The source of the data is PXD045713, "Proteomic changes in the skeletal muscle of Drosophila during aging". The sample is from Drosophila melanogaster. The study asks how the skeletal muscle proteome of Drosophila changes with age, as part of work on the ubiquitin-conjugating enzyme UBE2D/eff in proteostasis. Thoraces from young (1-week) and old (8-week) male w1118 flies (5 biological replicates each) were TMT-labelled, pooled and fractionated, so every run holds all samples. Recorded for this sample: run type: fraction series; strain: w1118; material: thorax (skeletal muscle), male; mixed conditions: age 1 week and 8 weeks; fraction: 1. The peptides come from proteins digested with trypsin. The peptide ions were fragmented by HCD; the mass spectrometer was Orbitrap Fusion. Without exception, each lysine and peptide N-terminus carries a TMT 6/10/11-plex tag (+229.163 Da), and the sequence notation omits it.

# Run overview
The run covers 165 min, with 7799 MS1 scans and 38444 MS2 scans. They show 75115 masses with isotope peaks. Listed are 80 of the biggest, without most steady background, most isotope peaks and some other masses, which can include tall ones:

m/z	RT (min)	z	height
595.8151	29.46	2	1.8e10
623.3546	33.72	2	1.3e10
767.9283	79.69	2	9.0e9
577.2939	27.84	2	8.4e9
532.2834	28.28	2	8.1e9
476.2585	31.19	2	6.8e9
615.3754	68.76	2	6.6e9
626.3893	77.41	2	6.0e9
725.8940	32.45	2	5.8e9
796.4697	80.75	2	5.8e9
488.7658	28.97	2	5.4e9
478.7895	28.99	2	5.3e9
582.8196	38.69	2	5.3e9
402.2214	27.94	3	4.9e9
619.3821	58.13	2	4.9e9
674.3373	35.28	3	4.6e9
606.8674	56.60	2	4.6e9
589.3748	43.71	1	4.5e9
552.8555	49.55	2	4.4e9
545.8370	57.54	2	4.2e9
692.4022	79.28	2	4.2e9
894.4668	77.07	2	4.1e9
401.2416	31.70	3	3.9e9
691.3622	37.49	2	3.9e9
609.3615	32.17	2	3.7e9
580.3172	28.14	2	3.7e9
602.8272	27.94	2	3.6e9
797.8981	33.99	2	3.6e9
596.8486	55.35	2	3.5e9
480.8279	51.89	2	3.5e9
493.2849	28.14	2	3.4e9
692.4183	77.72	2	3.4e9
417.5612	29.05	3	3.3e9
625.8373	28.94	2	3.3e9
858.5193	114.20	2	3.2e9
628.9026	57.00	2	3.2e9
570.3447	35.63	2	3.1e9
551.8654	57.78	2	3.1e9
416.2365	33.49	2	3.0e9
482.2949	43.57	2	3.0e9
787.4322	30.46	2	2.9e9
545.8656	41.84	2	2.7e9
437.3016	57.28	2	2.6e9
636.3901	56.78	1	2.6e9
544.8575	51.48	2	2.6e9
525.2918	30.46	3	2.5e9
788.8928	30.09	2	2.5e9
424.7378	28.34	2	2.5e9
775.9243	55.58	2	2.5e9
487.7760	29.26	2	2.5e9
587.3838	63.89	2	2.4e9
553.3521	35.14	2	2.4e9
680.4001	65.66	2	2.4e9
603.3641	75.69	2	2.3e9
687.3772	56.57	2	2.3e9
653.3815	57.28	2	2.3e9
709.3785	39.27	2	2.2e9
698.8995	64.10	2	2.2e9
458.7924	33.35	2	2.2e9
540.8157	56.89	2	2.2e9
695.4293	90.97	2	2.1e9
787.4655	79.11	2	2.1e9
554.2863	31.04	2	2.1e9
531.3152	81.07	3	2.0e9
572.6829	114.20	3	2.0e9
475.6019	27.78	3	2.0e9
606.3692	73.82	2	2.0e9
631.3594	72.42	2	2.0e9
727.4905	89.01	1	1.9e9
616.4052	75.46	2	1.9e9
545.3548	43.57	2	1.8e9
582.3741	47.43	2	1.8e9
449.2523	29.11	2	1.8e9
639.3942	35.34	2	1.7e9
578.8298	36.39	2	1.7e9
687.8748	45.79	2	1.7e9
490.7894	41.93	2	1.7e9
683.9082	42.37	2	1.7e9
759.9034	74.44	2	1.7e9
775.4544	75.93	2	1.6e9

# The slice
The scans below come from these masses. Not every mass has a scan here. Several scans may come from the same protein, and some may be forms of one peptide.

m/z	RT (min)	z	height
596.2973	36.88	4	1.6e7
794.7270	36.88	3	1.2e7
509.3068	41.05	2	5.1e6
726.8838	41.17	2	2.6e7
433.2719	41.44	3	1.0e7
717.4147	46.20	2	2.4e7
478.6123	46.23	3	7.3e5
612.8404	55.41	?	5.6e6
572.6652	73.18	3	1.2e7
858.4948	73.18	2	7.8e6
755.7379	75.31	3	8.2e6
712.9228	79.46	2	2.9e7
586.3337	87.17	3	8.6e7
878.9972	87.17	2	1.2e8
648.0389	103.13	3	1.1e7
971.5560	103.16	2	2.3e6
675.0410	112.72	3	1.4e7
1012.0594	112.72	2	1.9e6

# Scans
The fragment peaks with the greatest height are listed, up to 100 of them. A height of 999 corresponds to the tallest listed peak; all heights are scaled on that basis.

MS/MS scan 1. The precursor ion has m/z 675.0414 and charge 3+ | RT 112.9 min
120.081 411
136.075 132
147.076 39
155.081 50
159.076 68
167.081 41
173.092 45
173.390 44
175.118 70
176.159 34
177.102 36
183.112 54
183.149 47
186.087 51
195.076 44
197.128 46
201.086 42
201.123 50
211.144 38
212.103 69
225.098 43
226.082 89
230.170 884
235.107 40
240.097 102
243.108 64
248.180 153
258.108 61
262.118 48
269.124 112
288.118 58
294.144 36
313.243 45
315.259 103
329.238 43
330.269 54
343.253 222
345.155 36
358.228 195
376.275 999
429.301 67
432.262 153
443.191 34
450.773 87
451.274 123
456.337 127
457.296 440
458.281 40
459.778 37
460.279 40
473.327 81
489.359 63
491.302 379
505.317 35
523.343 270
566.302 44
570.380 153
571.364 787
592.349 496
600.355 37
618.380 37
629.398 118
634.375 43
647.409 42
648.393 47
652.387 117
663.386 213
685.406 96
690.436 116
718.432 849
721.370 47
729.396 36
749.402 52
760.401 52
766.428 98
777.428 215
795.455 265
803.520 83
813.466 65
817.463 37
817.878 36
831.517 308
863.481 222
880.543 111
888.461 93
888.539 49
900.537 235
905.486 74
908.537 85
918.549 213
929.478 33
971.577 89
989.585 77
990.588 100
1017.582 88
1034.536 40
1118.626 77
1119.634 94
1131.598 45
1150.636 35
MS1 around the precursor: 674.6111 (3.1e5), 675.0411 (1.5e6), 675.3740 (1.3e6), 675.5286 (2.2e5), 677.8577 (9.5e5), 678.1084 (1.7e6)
Fragment annotation:
- y1 +K, 376.275
- y2 +D, 491.302
- y3 +T, 592.349
- y4 +A, 663.386
- y5 +N, 777.428
- y6 +Q, 905.486
- y7 +E, 1034.536
- b1 +I, 343.253
- b2 +L, 456.337
- b3 +D, 571.364
- b4 +F, 718.432
- b5 +I, 831.517
- b6 +S, 918.549
- b7 +A, 989.585
- b8 +E, 1118.626
- y5-17, 760.401
- y6-17, 888.461
- b6-18, 900.537
- b7-18, 971.577
- a1, 315.259
- a4, 690.436
- a5, 803.520
- internal AT-18, 155.081
- internal SA, 159.076
- internal AT, 173.092
- internal IS-18, 183.112
- internal NA, 186.087
- internal AE, 201.086
- internal IS, 201.123
- internal EQ-18, 240.097
- internal QN, 243.108
- internal EQ, 258.108
- internal SAE, 288.118
- internal AEQN, 443.191
- imm(F), 120.081
- cleaved tag, 230.170
- b8 13C, 1119.634
Candidates, best first:
#1 ILDFISAEQNATDK (99%)

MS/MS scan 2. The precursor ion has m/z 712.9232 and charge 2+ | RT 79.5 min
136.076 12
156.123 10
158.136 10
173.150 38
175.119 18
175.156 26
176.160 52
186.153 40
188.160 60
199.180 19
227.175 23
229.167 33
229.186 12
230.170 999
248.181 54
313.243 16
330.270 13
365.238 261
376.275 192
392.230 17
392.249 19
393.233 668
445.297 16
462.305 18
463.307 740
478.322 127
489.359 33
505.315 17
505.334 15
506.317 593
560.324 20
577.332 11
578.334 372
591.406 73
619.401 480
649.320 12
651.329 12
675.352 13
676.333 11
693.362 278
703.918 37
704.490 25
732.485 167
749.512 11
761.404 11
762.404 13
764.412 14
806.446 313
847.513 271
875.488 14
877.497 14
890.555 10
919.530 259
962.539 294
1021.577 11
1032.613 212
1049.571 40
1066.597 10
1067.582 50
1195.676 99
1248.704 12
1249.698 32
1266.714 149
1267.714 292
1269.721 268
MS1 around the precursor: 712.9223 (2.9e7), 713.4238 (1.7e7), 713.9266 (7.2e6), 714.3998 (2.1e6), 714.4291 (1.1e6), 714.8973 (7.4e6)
Fragment annotation:
- y1 +K, 376.275
- y2 +S, 463.307
- y3 +D, 578.334
- y4 +D, 693.362
- y5 +L, 806.446
- y6 +L, 919.530
- y7 +L, 1032.613
- b1 +Y, 393.233
- b2 +L, 506.317
- b3 +L, 619.401
- b4 +L, 732.485
- b5 +D, 847.513
- b6 +D, 962.539
- b7 +S, 1049.571
- y2-18, 445.297
- y3-18, 560.324
- y4-18, 675.352
- y4-17, 676.333
- a1, 365.238
- a2, 478.322
- a3, 591.406
- a4, 704.490
- a7, 1021.577
- precursor-18^2, 703.918
- internal LL-28, 199.180
- internal LL, 227.175
- imm(Y), 136.076
- cleaved tag, 230.170
Candidates, best first:
#1 YLLLDDSK (99%)

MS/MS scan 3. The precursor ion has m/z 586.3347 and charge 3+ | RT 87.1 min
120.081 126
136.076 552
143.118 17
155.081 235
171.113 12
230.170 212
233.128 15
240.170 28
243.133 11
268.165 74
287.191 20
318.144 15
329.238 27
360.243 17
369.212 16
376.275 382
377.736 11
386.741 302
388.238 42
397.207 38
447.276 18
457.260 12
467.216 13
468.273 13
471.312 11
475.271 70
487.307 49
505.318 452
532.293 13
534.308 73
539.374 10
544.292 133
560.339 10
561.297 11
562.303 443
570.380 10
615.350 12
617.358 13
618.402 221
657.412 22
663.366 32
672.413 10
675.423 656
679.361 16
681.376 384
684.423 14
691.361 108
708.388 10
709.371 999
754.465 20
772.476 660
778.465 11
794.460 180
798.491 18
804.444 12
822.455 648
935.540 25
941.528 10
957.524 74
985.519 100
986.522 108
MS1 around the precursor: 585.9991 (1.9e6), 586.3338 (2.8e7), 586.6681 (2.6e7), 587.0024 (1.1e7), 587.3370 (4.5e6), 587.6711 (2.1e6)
Fragment annotation:
- y1 +K, 376.275
- y2 +E, 505.318
- y3 +L, 618.402
- y4 +G, 675.423
- y5 +P, 772.476
- y5^2, 386.741
- y6 +Y, 935.540
- y6^2, 468.273
- b1 +G, 287.191
- b2 +T, 388.238
- b3 +S, 475.271
- b4 +S, 562.303
- b5 +F, 709.371
- b6 +L, 822.455
- b7 +Y, 985.519
- y2-18, 487.307
- y4-18, 657.412
- y5-18, 754.465
- y5-18^2, 377.736
- b3-18, 457.260
- b4-18, 544.292
- b5-18, 691.361
- b6-18, 804.444
- a2, 360.243
- a3, 447.276
- a4, 534.308
- a5, 681.376
- a6, 794.460
- a7, 957.524
- internal GL-28, 143.118
- internal PG, 155.081
- internal GL, 171.113
- internal LE, 243.133
- internal PGL, 268.165
- internal YPG, 318.144
- internal PGLE, 397.207
- imm(F), 120.081
- imm(Y), 136.076
- cleaved tag, 230.170
- b7 13C, 986.522
Candidates, best first:
#1 GTSSFLYPGLEK (99%)

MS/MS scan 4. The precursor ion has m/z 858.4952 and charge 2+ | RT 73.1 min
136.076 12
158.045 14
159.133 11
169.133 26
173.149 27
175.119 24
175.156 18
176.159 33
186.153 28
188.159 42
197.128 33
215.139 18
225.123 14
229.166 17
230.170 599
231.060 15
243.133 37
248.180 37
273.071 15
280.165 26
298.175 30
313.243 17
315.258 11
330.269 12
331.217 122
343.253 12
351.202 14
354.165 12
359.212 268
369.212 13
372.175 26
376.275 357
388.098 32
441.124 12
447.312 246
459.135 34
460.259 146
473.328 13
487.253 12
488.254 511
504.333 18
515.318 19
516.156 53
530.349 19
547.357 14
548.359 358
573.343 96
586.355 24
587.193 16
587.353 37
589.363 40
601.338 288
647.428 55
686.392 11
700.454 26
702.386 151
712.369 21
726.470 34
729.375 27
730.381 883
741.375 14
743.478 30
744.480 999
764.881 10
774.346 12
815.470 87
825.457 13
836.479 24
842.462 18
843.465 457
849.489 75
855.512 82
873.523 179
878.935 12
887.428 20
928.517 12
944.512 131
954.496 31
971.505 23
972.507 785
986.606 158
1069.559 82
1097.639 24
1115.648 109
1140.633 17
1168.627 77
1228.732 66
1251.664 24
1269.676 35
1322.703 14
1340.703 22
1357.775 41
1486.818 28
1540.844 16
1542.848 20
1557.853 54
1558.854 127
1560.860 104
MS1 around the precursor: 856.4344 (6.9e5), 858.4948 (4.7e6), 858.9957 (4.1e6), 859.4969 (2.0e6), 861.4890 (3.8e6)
Fragment annotation:
- y1 +K, 376.275
- y2 +A, 447.312
- y3 +T, 548.359
- y4 +V, 647.428
- y5 +P, 744.480
- y6 +E, 873.523
- y7 +L, 986.606
- y8 +E, 1115.648
- y9 +L, 1228.732
- y10 +E, 1357.775
- b1 +E, 359.212
- b2 +E, 488.254
- b3 +L, 601.338
- b4 +E, 730.381
- b5 +L, 843.465
- b6 +E, 972.507
- b7 +P, 1069.559
- b8 +V, 1168.627
- b9 +T, 1269.676
- b10 +A, 1340.703
- y3-18, 530.349
- y5-18, 726.470
- y6-18, 855.512
- y8-18, 1097.639
- b4-18, 712.369
- b5-18, 825.457
- b6-18, 954.496
- b9-18, 1251.664
- b10-18, 1322.703
- a1, 331.217
- a2, 460.259
- a3, 573.343
- a4, 702.386
- a5, 815.470
- a6, 944.512
- a8, 1140.633
- precursor-18^2, 849.489
- internal PV-28, 169.133
- internal PV, 197.128
- internal EL-28, 215.139
- internal EL-18, 225.123
- internal EL, 243.133
- internal PVT-18, 280.165
- internal PVT, 298.175
- internal ELE-18, 354.165
- internal PVTA, 369.212
- internal ELE, 372.175
- cleaved tag, 230.170
Candidates, best first:
#1 EELELEPVTAK (99%)

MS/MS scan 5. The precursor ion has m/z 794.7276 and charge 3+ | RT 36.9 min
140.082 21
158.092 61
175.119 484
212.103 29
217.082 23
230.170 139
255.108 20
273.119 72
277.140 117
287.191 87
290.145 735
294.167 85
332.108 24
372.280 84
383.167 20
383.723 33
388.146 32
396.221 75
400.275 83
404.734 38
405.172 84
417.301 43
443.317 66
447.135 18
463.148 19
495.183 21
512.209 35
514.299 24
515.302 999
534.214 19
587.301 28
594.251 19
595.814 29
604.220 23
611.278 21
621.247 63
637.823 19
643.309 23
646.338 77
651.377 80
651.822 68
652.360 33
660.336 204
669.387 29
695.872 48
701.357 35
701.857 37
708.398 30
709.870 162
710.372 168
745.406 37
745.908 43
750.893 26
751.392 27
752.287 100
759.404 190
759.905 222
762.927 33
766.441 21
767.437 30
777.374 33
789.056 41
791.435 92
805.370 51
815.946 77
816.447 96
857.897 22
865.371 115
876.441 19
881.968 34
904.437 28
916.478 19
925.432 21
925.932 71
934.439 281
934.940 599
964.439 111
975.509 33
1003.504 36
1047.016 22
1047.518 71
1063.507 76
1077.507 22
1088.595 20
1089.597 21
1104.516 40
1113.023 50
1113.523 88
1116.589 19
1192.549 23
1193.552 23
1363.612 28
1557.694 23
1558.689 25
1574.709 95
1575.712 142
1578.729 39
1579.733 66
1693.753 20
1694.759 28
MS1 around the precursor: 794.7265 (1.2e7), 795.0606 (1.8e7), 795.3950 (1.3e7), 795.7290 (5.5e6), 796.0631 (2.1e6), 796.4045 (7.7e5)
Fragment annotation:
- y1 +R, 175.119
- y2 +D, 290.145
- y3 +D, 405.172
- y4 +E, 534.214
- y5 +S, 621.247
- y6 +M, 752.287
- y7 +I, 865.371
- y8 +V, 964.439
- y9 +V, 1063.507
- y10 +E, 1192.549
- y12 +GN, 1363.612
- y14 +PN, 1574.709
- y16^2 +HR, 934.439
- b1 +G, 287.191
- b2 +I, 400.275
- b3 +D, 515.302
- b4 +H, 652.360
- b5^2 +R, 404.734
- b9^2, 595.814
- b10^2 +E, 660.336
- b11^2 +V, 709.870
- b12^2 +V, 759.404
- b13^2 +I, 815.946
- b17^2, 1047.016
- y1-17, 158.092
- y2-17, 273.119
- y3-17, 388.146
- y5-17, 604.220
- y14-17, 1557.694
- y16-18^2, 925.432
- y16-17^2, 925.932
- b5-17, 791.435
- b5-17^2, 396.221
- b9-17^2, 587.301
- b10-17^2, 651.822
- b11-17^2, 701.357
- b12-17^2, 750.893
- a2, 372.280
- precursor-17^3, 789.056
- internal PN, 212.103
- internal SE, 217.082
- internal HR, 294.167
- internal SED, 332.108
- internal PNGN, 383.167
- internal SEDD, 447.135
- internal MSED, 463.148
- internal PNGNE, 512.209
- internal PNGNEV, 611.278
- cleaved tag, 230.170
- b11-17^2 13C, 701.857
- b11^2 13C, 710.372
- b12-17^2 13C, 751.392
- b12^2 13C, 759.905
- b13^2 13C, 816.447
- y16^2 13C, 934.940
- y10 13C, 1193.552
- y14-17 13C, 1558.689
- y14 13C, 1575.712
Candidates, best first:
#1 GIDHRPNGNEVVIMSEDDR (99%)

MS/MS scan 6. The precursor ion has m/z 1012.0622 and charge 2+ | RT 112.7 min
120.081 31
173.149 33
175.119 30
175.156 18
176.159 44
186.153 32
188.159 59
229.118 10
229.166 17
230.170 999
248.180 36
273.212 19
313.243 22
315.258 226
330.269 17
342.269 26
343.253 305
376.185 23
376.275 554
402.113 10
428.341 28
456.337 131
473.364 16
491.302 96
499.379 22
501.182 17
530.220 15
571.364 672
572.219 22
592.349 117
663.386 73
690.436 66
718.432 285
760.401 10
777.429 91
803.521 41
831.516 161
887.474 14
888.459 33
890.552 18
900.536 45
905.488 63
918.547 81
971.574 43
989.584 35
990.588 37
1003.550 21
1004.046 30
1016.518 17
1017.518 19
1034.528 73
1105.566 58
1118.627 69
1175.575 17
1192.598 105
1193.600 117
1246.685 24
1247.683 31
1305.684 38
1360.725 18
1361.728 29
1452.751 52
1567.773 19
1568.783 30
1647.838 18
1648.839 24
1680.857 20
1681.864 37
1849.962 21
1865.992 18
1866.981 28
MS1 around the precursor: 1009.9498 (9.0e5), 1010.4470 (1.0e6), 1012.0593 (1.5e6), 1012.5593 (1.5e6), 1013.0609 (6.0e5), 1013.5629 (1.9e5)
The same neutral mass as scan 1, in a different charge state and at about the same time. Shared peaks include scan 1's b8, y1, y2, y3, y4, y5, y6 and y7.
Fragment annotation:
- y1 +K, 376.275
- y2 +D, 491.302
- y3 +T, 592.349
- y4 +A, 663.386
- y5 +N, 777.429
- y6 +Q, 905.488
- y7 +E, 1034.528
- y8 +A, 1105.566
- y9 +S, 1192.598
- y10 +I, 1305.684
- y11 +F, 1452.751
- y12 +D, 1567.773
- y13 +L, 1680.857
- b1 +I, 343.253
- b2 +L, 456.337
- b3 +D, 571.364
- b4 +F, 718.432
- b5 +I, 831.516
- b6 +S, 918.547
- b7 +A, 989.584
- b8 +E, 1118.627
- b9 +Q, 1246.685
- b10 +N, 1360.725
- b13 +ATD, 1647.838
- y5-17, 760.401
- y6-18, 887.474
- y6-17, 888.459
- y7-18, 1016.518
- y9-17, 1175.575
- b6-18, 900.536
- b7-18, 971.574
- a1, 315.258
- a2, 428.341
- a4, 690.436
- a5, 803.521
- a6, 890.552
- precursor-17^2, 1003.550
- internal LD, 229.118
- internal LDF, 376.185
- imm(F), 120.081
- cleaved tag, 230.170
- b7 13C, 990.588
- precursor-17^2 13C, 1004.046
- y7-18 13C, 1017.518
- y9 13C, 1193.600
- b9 13C, 1247.683
- b10 13C, 1361.728
- y12 13C, 1568.783
- b13 13C, 1648.839
- y13 13C, 1681.864
Candidates, best first:
#1 ILDFISAEQNATDK (99%)

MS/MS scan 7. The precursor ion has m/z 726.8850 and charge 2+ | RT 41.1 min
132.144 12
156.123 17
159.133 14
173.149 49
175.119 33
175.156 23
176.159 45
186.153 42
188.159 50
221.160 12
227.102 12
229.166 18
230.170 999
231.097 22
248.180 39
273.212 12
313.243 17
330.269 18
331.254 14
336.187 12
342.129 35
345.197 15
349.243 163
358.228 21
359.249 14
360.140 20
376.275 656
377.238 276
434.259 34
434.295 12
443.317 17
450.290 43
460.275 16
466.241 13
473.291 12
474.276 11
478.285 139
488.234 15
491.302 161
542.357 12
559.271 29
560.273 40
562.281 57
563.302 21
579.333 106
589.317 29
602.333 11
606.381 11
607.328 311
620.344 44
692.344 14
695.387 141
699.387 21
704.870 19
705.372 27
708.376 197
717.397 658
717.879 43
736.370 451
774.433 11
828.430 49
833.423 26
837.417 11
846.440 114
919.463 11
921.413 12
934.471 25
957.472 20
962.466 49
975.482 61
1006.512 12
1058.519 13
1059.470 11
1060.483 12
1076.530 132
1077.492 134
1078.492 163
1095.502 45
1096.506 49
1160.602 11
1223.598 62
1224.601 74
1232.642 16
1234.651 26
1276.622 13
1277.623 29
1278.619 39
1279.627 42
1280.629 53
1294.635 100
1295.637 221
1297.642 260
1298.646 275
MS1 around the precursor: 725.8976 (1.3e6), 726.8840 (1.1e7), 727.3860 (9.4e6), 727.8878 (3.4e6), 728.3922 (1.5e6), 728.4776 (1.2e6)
Fragment annotation:
- y1 +K, 376.275
- y2 +D, 491.302
- y3 +E, 620.344
- y4 +P, 717.397
- y5 +E, 846.440
- y6 +E, 975.482
- y7 +T, 1076.530
- b1 +F, 377.238
- b2 +T, 478.285
- b3 +E, 607.328
- b4 +E, 736.370
- b5 +P, 833.423
- b6 +E, 962.466
- b7 +D, 1077.492
- y1-17, 359.249
- y2-18, 473.291
- y2-17, 474.276
- y3-18, 602.333
- y4-18, 699.387
- y5-18, 828.430
- y6-18, 957.472
- y7-18, 1058.519
- b2-18, 460.275
- b3-18, 589.317
- a1, 349.243
- a2, 450.290
- a3, 579.333
- a4, 708.376
- a6, 934.471
- precursor-18^2, 717.879
- internal EP, 227.102
- internal TE, 231.097
- internal PED, 342.129
- internal TEE, 360.140
- cleaved tag, 230.170
- b7 13C, 1078.492
Candidates, best first:
#1 FTEEPEDK (99%)

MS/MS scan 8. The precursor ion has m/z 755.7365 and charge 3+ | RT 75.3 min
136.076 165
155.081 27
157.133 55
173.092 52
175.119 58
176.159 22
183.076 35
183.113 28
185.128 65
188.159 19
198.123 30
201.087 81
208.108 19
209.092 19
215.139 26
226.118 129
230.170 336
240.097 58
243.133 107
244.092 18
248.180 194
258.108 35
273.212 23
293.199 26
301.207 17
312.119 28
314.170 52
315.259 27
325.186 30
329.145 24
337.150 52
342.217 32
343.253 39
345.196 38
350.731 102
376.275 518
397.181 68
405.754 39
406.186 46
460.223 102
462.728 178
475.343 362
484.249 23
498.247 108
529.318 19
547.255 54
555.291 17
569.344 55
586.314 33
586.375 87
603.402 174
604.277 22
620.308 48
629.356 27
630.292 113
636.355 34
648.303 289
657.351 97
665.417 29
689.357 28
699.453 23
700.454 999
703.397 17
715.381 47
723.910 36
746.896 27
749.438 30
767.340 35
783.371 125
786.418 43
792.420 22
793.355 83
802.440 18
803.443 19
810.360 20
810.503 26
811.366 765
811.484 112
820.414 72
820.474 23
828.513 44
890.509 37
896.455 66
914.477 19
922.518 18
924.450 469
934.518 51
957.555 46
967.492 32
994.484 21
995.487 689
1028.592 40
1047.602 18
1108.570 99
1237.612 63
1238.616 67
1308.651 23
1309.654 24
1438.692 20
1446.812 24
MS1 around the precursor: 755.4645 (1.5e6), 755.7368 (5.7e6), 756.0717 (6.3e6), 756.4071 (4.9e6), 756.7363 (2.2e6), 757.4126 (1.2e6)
Fragment annotation:
- y1 +K, 376.275
- y2 +V, 475.343
- y3 +Q, 603.402
- y4 +P, 700.454
- y4^2, 350.731
- y5 +Q, 828.513
- y6 +E, 957.555
- y7 +A, 1028.592
- b1 +D, 345.196
- b2 +D, 460.223
- b3 +S, 547.255
- b4 +T, 648.303
- b5 +Y, 811.366
- b6 +L, 924.450
- b7 +A, 995.487
- b8 +L, 1108.570
- b9 +E, 1237.612
- b10 +A, 1308.651
- y3-17, 586.375
- y4-17^2, 342.217
- y5-17, 811.484
- b4-18, 630.292
- b5-18, 793.355
- a4, 620.308
- a5, 783.371
- a6, 896.455
- a7, 967.492
- internal LA-28, 157.133
- internal EA-28, 173.092
- internal EA-18, 183.076
- internal LA, 185.128
- internal QP-28, 198.123
- internal EA, 201.087
- internal LE-28, 215.139
- internal QP, 226.118
- internal EQ-18, 240.097
- internal LE, 243.133
- internal EQ, 258.108
- internal ALE, 314.170
- internal PQV, 325.186
- internal AEQ, 329.145
- imm(Y), 136.076
- cleaved tag, 230.170
- b9 13C, 1238.616
- b10 13C, 1309.654
Candidates, best first:
#1 DDSTYLALEAEQPQVK (99%)

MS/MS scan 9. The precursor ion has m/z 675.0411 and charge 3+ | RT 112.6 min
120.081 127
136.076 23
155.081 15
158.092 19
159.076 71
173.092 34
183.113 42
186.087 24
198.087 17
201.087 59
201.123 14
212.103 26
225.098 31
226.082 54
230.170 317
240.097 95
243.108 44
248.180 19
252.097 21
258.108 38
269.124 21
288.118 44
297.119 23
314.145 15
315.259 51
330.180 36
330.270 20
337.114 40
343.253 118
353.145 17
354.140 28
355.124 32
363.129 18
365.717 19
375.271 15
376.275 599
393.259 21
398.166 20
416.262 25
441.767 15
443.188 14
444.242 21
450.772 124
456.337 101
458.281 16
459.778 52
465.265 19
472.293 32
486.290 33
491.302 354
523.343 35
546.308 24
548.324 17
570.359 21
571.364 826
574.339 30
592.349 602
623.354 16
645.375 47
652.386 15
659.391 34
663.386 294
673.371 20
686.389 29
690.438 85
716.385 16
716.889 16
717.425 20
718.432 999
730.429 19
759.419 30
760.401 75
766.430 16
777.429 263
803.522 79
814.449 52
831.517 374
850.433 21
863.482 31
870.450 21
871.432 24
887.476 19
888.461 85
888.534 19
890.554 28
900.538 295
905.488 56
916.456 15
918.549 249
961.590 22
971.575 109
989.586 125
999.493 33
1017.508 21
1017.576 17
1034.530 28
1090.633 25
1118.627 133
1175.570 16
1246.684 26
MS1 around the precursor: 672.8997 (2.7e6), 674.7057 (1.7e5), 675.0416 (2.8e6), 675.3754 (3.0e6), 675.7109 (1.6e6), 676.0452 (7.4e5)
The same precursor as scan 1 and at about the same time. Shared peaks include that scan's b8, y1, y2, y3, y4, y5, y6 and y7.
Fragment annotation:
- y1 +K, 376.275
- y2 +D, 491.302
- y3 +T, 592.349
- y4 +A, 663.386
- y5 +N, 777.429
- y6 +Q, 905.488
- y7 +E, 1034.530
- b1 +I, 343.253
- b2 +L, 456.337
- b3 +D, 571.364
- b4 +F, 718.432
- b5 +I, 831.517
- b6 +S, 918.549
- b7 +A, 989.586
- b8 +E, 1118.627
- b9 +Q, 1246.684
- y3-18, 574.339
- y4-18, 645.375
- y5-18, 759.419
- y5-17, 760.401
- y6-18, 887.476
- y6-17, 888.461
- y6-18^2, 444.242
- y7-17, 1017.508
- y9-17, 1175.570
- b6-18, 900.538
- b7-18, 971.575
- a1, 315.259
- a4, 690.438
- a5, 803.522
- a6, 890.554
- a7, 961.590
- a8, 1090.633
- internal AT-18, 155.081
- internal NA-28, 158.092
- internal SA, 159.076
- internal AT, 173.092
- internal IS-18, 183.113
- internal NA, 186.087
- internal AE, 201.087
- internal IS, 201.123
- internal EQ-18, 240.097
- internal QN, 243.108
- internal EQ, 258.108
- internal SAE, 288.118
- internal QNA, 314.145
- internal AEQN, 443.188
- imm(F), 120.081
- cleaved tag, 230.170
Candidates, best first:
#1 ILDFISAEQNATDK (99%)

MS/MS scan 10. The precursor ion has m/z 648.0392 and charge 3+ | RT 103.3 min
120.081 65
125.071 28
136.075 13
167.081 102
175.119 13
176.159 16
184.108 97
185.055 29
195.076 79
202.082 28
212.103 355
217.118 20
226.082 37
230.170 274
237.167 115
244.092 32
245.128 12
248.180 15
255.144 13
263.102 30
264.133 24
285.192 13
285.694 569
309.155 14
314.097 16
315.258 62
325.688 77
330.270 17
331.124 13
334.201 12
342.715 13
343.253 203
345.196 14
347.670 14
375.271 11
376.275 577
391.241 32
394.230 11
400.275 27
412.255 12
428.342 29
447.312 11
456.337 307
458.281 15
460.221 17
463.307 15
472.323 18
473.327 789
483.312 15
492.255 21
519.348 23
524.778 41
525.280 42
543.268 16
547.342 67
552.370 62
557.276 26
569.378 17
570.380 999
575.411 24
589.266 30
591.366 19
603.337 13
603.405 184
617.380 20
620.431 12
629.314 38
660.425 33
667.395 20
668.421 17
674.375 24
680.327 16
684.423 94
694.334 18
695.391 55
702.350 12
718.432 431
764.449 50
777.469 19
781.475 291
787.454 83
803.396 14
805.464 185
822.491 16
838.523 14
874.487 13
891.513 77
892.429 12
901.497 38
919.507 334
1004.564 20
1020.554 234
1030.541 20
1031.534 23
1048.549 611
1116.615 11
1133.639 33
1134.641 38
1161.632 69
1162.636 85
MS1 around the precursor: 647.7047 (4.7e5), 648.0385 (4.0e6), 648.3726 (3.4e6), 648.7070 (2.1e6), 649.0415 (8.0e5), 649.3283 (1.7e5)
Fragment annotation:
- y1 +K, 376.275
- y2 +P, 473.327
- y2^2, 237.167
- y3 +P, 570.380
- y3^2, 285.694
- y4 +N, 684.423
- y4^2, 342.715
- y5 +P, 781.475
- y5^2, 391.241
- b1 +L, 343.253
- b2 +L, 456.337
- b3 +F, 603.405
- b4 +D, 718.432
- b5 +S, 805.464
- b6 +N, 919.507
- b7 +E, 1048.549
- b8 +I, 1161.632
- y3-18, 552.370
- y4-17, 667.395
- y4-17^2, 334.201
- y5-17, 764.449
- b5-18, 787.454
- b6-18, 901.497
- b7-18, 1030.541
- a1, 315.258
- a2, 428.342
- a3, 575.411
- a5, 777.469
- a6, 891.513
- a7, 1020.554
- a8, 1133.639
- internal PN-28, 184.108
- internal SN, 202.082
- internal PN, 212.103
- internal NE-18, 226.082
- internal NE, 244.092
- internal FD, 263.102
- internal PNP, 309.155
- internal SNE, 331.124
- imm(F), 120.081
- cleaved tag, 230.170
- a8 13C, 1134.641
- b8 13C, 1162.636
Candidates, best first:
#1 LLFDSNEIPNPPK (99%)

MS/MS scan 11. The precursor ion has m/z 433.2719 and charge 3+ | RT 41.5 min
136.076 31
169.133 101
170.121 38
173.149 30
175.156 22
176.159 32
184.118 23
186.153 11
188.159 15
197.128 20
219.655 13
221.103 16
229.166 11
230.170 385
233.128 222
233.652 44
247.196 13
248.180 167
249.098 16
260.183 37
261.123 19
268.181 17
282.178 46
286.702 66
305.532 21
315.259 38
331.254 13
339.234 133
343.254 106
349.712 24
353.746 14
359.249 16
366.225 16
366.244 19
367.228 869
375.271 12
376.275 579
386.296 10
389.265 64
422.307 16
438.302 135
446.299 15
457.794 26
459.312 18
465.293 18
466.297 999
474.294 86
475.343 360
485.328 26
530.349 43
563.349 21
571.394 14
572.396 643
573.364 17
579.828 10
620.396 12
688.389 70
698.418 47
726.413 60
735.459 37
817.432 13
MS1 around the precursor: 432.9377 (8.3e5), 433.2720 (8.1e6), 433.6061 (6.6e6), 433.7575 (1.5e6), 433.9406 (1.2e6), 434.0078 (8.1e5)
Fragment annotation:
- y1 +K, 376.275
- y2 +V, 475.343
- y3 +P, 572.396
- y3^2, 286.702
- y4 +Y, 735.459
- b1 +H, 367.228
- b1^2, 184.118
- b2 +V, 466.297
- b2^2, 233.652
- b3 +P, 563.349
- b3^2, 282.178
- b4 +Y, 726.413
- y1-17, 359.249
- a1, 339.234
- a2, 438.302
- a4, 698.418
- internal VP-28, 169.133
- internal VP, 197.128
- internal PY-28, 233.128
- internal PY, 261.123
- imm(Y), 136.076
- cleaved tag, 230.170
Candidates, best first:
#1 HVPYPVK (99%)

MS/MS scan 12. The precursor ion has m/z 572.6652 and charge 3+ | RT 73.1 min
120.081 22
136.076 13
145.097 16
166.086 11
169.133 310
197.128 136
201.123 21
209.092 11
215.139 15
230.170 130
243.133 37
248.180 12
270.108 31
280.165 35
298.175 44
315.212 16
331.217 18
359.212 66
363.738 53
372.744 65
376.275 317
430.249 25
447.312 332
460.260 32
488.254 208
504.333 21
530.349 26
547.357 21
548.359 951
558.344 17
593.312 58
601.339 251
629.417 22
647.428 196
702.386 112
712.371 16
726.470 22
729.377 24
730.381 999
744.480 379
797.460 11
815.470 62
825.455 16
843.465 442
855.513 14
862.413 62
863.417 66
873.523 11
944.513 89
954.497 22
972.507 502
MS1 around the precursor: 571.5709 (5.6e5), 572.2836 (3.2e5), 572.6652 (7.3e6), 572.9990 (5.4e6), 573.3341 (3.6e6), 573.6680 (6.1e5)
Same neutral mass as scan 4, at another charge and at about the same time. The peaks in common include scan 4's b5, b6, y1, y2, y3, y4, y5 and y6.
Fragment annotation:
- y1 +K, 376.275
- y2 +A, 447.312
- y3 +T, 548.359
- y4 +V, 647.428
- y5 +P, 744.480
- y5^2, 372.744
- y6 +E, 873.523
- b1 +E, 359.212
- b2 +E, 488.254
- b3 +L, 601.339
- b4 +E, 730.381
- b5 +L, 843.465
- b6 +E, 972.507
- y3-18, 530.349
- y4-18, 629.417
- y4-18^2, 315.212
- y5-18, 726.470
- y5-18^2, 363.738
- y6-18, 855.513
- b4-18, 712.371
- b5-18, 825.455
- b6-18, 954.497
- a1, 331.217
- a2, 460.260
- a4, 702.386
- a5, 815.470
- a6, 944.513
- internal PV-28, 169.133
- internal PV, 197.128
- internal VT, 201.123
- internal EL-28, 215.139
- internal EL, 243.133
- internal PVT-18, 280.165
- internal PVT, 298.175
- cleaved tag, 230.170
Candidates, best first:
#1 EELELEPVTAK (99%)

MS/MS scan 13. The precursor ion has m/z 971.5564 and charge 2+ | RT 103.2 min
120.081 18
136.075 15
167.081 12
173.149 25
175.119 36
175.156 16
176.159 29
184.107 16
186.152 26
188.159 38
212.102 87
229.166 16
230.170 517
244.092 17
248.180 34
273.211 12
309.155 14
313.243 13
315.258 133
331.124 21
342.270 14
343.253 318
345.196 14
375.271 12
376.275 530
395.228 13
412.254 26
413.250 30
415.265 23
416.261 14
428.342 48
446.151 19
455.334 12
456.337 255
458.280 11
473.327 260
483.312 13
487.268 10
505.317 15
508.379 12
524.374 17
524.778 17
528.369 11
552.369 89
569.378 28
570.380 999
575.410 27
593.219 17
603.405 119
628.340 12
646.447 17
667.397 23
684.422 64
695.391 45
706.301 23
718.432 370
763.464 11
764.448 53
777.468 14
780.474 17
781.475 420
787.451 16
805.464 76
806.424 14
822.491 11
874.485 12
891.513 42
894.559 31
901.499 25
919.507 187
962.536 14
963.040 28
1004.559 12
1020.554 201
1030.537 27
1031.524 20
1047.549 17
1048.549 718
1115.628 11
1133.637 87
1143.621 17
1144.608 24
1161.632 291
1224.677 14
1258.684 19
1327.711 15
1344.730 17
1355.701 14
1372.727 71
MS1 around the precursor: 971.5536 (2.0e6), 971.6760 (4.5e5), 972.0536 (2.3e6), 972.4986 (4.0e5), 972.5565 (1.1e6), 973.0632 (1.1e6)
The same neutral mass as scan 10, in a different charge state and at about the same time. Recurring here: scan 10's b6, b7, b8, y1, y2, y3, y4 and y5.
Fragment annotation:
- y1 +K, 376.275
- y2 +P, 473.327
- y3 +P, 570.380
- y4 +N, 684.422
- y5 +P, 781.475
- y6 +I, 894.559
- y9 +SNE, 1224.677
- b1 +L, 343.253
- b2 +L, 456.337
- b3 +F, 603.405
- b4 +D, 718.432
- b5 +S, 805.464
- b6 +N, 919.507
- b7 +E, 1048.549
- b8 +I, 1161.632
- b9 +P, 1258.684
- b10 +N, 1372.727
- y3-18, 552.369
- y4-17, 667.397
- y5-17, 764.448
- b5-18, 787.451
- b6-18, 901.499
- b7-18, 1030.537
- b7-17, 1031.524
- b8-18, 1143.621
- b8-17, 1144.608
- b10-17, 1355.701
- a1, 315.258
- a2, 428.342
- a3, 575.410
- a5, 777.468
- a6, 891.513
- a7, 1020.554
- a8, 1133.637
- a10, 1344.730
- precursor-17^2, 963.040
- internal PN-28, 184.107
- internal PN, 212.102
- internal NE, 244.092
- internal PNP, 309.155
- internal SNE, 331.124
- internal DSNE, 446.151
- imm(F), 120.081
- cleaved tag, 230.170
Candidates, best first:
#1 LLFDSNEIPNPPK (99%)

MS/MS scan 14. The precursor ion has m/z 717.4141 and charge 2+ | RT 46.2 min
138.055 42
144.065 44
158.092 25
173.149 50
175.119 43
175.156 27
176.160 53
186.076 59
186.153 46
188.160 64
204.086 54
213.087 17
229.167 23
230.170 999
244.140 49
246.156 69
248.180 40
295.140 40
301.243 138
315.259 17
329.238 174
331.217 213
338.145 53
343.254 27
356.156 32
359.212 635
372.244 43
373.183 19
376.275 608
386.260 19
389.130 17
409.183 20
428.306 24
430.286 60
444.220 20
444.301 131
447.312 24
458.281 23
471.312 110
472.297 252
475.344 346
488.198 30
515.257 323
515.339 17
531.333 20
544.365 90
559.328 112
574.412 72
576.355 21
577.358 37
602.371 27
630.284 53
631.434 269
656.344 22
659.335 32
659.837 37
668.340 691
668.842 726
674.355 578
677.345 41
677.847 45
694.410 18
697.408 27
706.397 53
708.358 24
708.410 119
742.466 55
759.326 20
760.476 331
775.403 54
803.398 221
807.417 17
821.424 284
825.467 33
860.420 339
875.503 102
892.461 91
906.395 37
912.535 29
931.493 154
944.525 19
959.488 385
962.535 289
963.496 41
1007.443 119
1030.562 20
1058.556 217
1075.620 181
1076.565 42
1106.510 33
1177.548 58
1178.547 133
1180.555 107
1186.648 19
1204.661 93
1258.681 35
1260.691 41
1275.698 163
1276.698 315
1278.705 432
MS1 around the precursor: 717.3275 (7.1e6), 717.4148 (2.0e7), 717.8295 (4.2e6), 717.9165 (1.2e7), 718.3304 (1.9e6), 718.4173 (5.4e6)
Fragment annotation:
- y1 +K, 376.275
- y2 +V, 475.344
- y3 +V, 574.412
- y4 +G, 631.434
- y5 +E, 760.476
- y6 +D, 875.503
- y7 +S, 962.535
- y8 +I, 1075.620
- b1 +E, 359.212
- b2 +I, 472.297
- b3 +S, 559.328
- b4 +D, 674.355
- b5 +E, 803.398
- b6 +G, 860.420
- b7 +V, 959.488
- b8 +V, 1058.556
- y5-18, 742.466
- y7-18, 944.525
- b4-18, 656.344
- a1, 331.217
- a2, 444.301
- a3, 531.333
- a5, 775.403
- a7, 931.493
- a8, 1030.562
- precursor-18^2, 708.410
- internal SDEG, 389.130
- cleaved tag, 230.170
Candidates, best first:
#1 EISDEGVVK (99%)

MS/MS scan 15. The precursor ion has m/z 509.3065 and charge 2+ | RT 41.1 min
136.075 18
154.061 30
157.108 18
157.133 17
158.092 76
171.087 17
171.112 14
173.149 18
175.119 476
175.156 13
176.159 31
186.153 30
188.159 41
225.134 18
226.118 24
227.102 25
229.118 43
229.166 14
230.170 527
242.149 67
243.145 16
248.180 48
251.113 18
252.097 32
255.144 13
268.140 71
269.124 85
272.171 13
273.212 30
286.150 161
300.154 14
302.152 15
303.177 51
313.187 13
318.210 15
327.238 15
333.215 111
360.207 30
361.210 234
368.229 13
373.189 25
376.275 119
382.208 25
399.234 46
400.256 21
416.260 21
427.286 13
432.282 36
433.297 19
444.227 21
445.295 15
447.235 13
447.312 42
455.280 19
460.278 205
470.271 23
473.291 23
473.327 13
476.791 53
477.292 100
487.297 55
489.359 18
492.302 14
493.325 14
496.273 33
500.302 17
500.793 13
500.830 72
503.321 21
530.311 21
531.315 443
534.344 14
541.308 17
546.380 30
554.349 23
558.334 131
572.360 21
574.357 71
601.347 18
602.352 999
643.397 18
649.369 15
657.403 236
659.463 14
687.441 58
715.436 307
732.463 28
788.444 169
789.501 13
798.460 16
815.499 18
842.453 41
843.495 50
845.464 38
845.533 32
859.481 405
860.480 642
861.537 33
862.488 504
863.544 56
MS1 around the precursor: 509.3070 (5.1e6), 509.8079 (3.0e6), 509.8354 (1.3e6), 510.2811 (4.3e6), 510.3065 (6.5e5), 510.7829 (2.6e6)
Fragment annotation:
- y1 +R, 175.119
- y2 +Q, 303.177
- y3 +I, 416.260
- y4 +A, 487.297
- y5 +A, 558.334
- y6 +V, 657.403
- b1 +M, 361.210
- b2 +V, 460.278
- b3 +A, 531.315
- b4 +A, 602.352
- b5 +I, 715.436
- b6 +Q, 843.495
- y1-18, 157.108
- y1-17, 158.092
- y2-17, 286.150
- y3-17, 399.234
- y4-17, 470.271
- y5-17, 541.308
- a1, 333.215
- a2, 432.282
- a3, 503.321
- a4, 574.357
- a5, 687.441
- a6, 815.499
- precursor-18^2, 500.302
- precursor-17^2, 500.793
- internal VA, 171.112
- internal IQ, 242.149
- internal AIQ, 313.187
- cleaved tag, 230.170
Candidates, best first:
#1 MVAAIQR (99%)

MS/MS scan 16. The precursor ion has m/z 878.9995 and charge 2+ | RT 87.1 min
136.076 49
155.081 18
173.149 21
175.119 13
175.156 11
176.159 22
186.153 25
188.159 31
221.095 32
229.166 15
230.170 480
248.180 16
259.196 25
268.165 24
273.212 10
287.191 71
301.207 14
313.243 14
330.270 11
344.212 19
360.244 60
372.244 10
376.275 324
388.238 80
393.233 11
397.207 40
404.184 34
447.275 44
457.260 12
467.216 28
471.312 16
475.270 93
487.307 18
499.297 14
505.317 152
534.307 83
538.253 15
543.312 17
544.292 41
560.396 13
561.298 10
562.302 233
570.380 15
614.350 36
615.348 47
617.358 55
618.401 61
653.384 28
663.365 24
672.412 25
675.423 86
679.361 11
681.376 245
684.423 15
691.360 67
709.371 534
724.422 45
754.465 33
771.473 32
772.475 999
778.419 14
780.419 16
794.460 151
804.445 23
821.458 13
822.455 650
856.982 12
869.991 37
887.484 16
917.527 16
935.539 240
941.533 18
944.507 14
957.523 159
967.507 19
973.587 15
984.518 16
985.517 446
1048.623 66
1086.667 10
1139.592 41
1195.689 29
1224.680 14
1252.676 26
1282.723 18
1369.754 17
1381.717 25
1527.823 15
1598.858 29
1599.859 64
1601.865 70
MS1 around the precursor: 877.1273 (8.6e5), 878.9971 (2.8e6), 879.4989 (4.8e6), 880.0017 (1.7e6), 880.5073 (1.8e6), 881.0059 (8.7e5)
The same neutral mass as scan 3, at another charge and at about the same time. Shared peaks include scan 3's b6, b7, y1, y2, y3, y4, y5 and y6.
Fragment annotation:
- y1 +K, 376.275
- y2 +E, 505.317
- y3 +L, 618.401
- y4 +G, 675.423
- y5 +P, 772.475
- y6 +Y, 935.539
- y7 +L, 1048.623
- y8 +F, 1195.689
- y9 +S, 1282.723
- y10 +S, 1369.754
- b1 +G, 287.191
- b2 +T, 388.238
- b3 +S, 475.270
- b4 +S, 562.302
- b5 +F, 709.371
- b6 +L, 822.455
- b7 +Y, 985.517
- b9 +PG, 1139.592
- b10 +L, 1252.676
- b11 +E, 1381.717
- y2-18, 487.307
- y5-18, 754.465
- y6-18, 917.527
- b3-18, 457.260
- b4-18, 544.292
- b5-18, 691.360
- b6-18, 804.445
- b7-18, 967.507
- a1, 259.196
- a2, 360.244
- a3, 447.275
- a4, 534.307
- a5, 681.376
- a6, 794.460
- a7, 957.523
- a10, 1224.680
- precursor-18^2, 869.991
- internal PG, 155.081
- internal PGL, 268.165
- internal PGLE, 397.207
- imm(Y), 136.076
- cleaved tag, 230.170
Candidates, best first:
#1 GTSSFLYPGLEK (99%)

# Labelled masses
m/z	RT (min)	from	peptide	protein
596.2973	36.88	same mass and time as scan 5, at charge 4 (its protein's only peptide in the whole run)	GIDHRPNGNEVVIMSEDDR	Sdc (rests on one peptide)
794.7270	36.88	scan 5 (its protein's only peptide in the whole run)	GIDHRPNGNEVVIMSEDDR	Sdc (rests on one peptide)
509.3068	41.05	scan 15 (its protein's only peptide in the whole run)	MVAAIQR	CG12084 (rests on one peptide)
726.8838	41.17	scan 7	FTEEPEDK	Msp300
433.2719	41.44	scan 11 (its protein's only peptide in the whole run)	HVPYPVK	Vajk1 (rests on one peptide)
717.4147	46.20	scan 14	EISDEGVVK	Msp300
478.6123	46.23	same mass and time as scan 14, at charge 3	EISDEGVVK	Msp300
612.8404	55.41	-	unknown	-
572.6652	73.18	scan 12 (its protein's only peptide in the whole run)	EELELEPVTAK	fs(1)h (rests on one peptide)
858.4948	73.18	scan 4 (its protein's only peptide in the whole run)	EELELEPVTAK	fs(1)h (rests on one peptide)
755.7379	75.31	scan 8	DDSTYLALEAEQPQVK	Msp300
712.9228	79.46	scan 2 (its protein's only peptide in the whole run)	YLLLDDSK	dock (rests on one peptide)
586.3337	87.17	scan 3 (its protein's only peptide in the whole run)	GTSSFLYPGLEK	Cyp6d5 (rests on one peptide)
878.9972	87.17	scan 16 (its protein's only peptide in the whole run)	GTSSFLYPGLEK	Cyp6d5 (rests on one peptide)
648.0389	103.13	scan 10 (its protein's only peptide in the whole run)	LLFDSNEIPNPPK	Dref (rests on one peptide)
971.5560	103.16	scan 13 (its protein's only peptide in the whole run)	LLFDSNEIPNPPK	Dref (rests on one peptide)
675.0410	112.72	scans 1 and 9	ILDFISAEQNATDK	Msp300
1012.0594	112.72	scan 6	ILDFISAEQNATDK	Msp300

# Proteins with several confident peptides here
- Scans 1, 6, 7, 8, 9 and 14: 4 peptides of Muscle-specific protein 300 kDa, isoform G (Msp300, M9MRJ4). These scans cover residues 1881-1889, 2071-2084, 5439-5446 and 9312-9327 of its 13540 residues.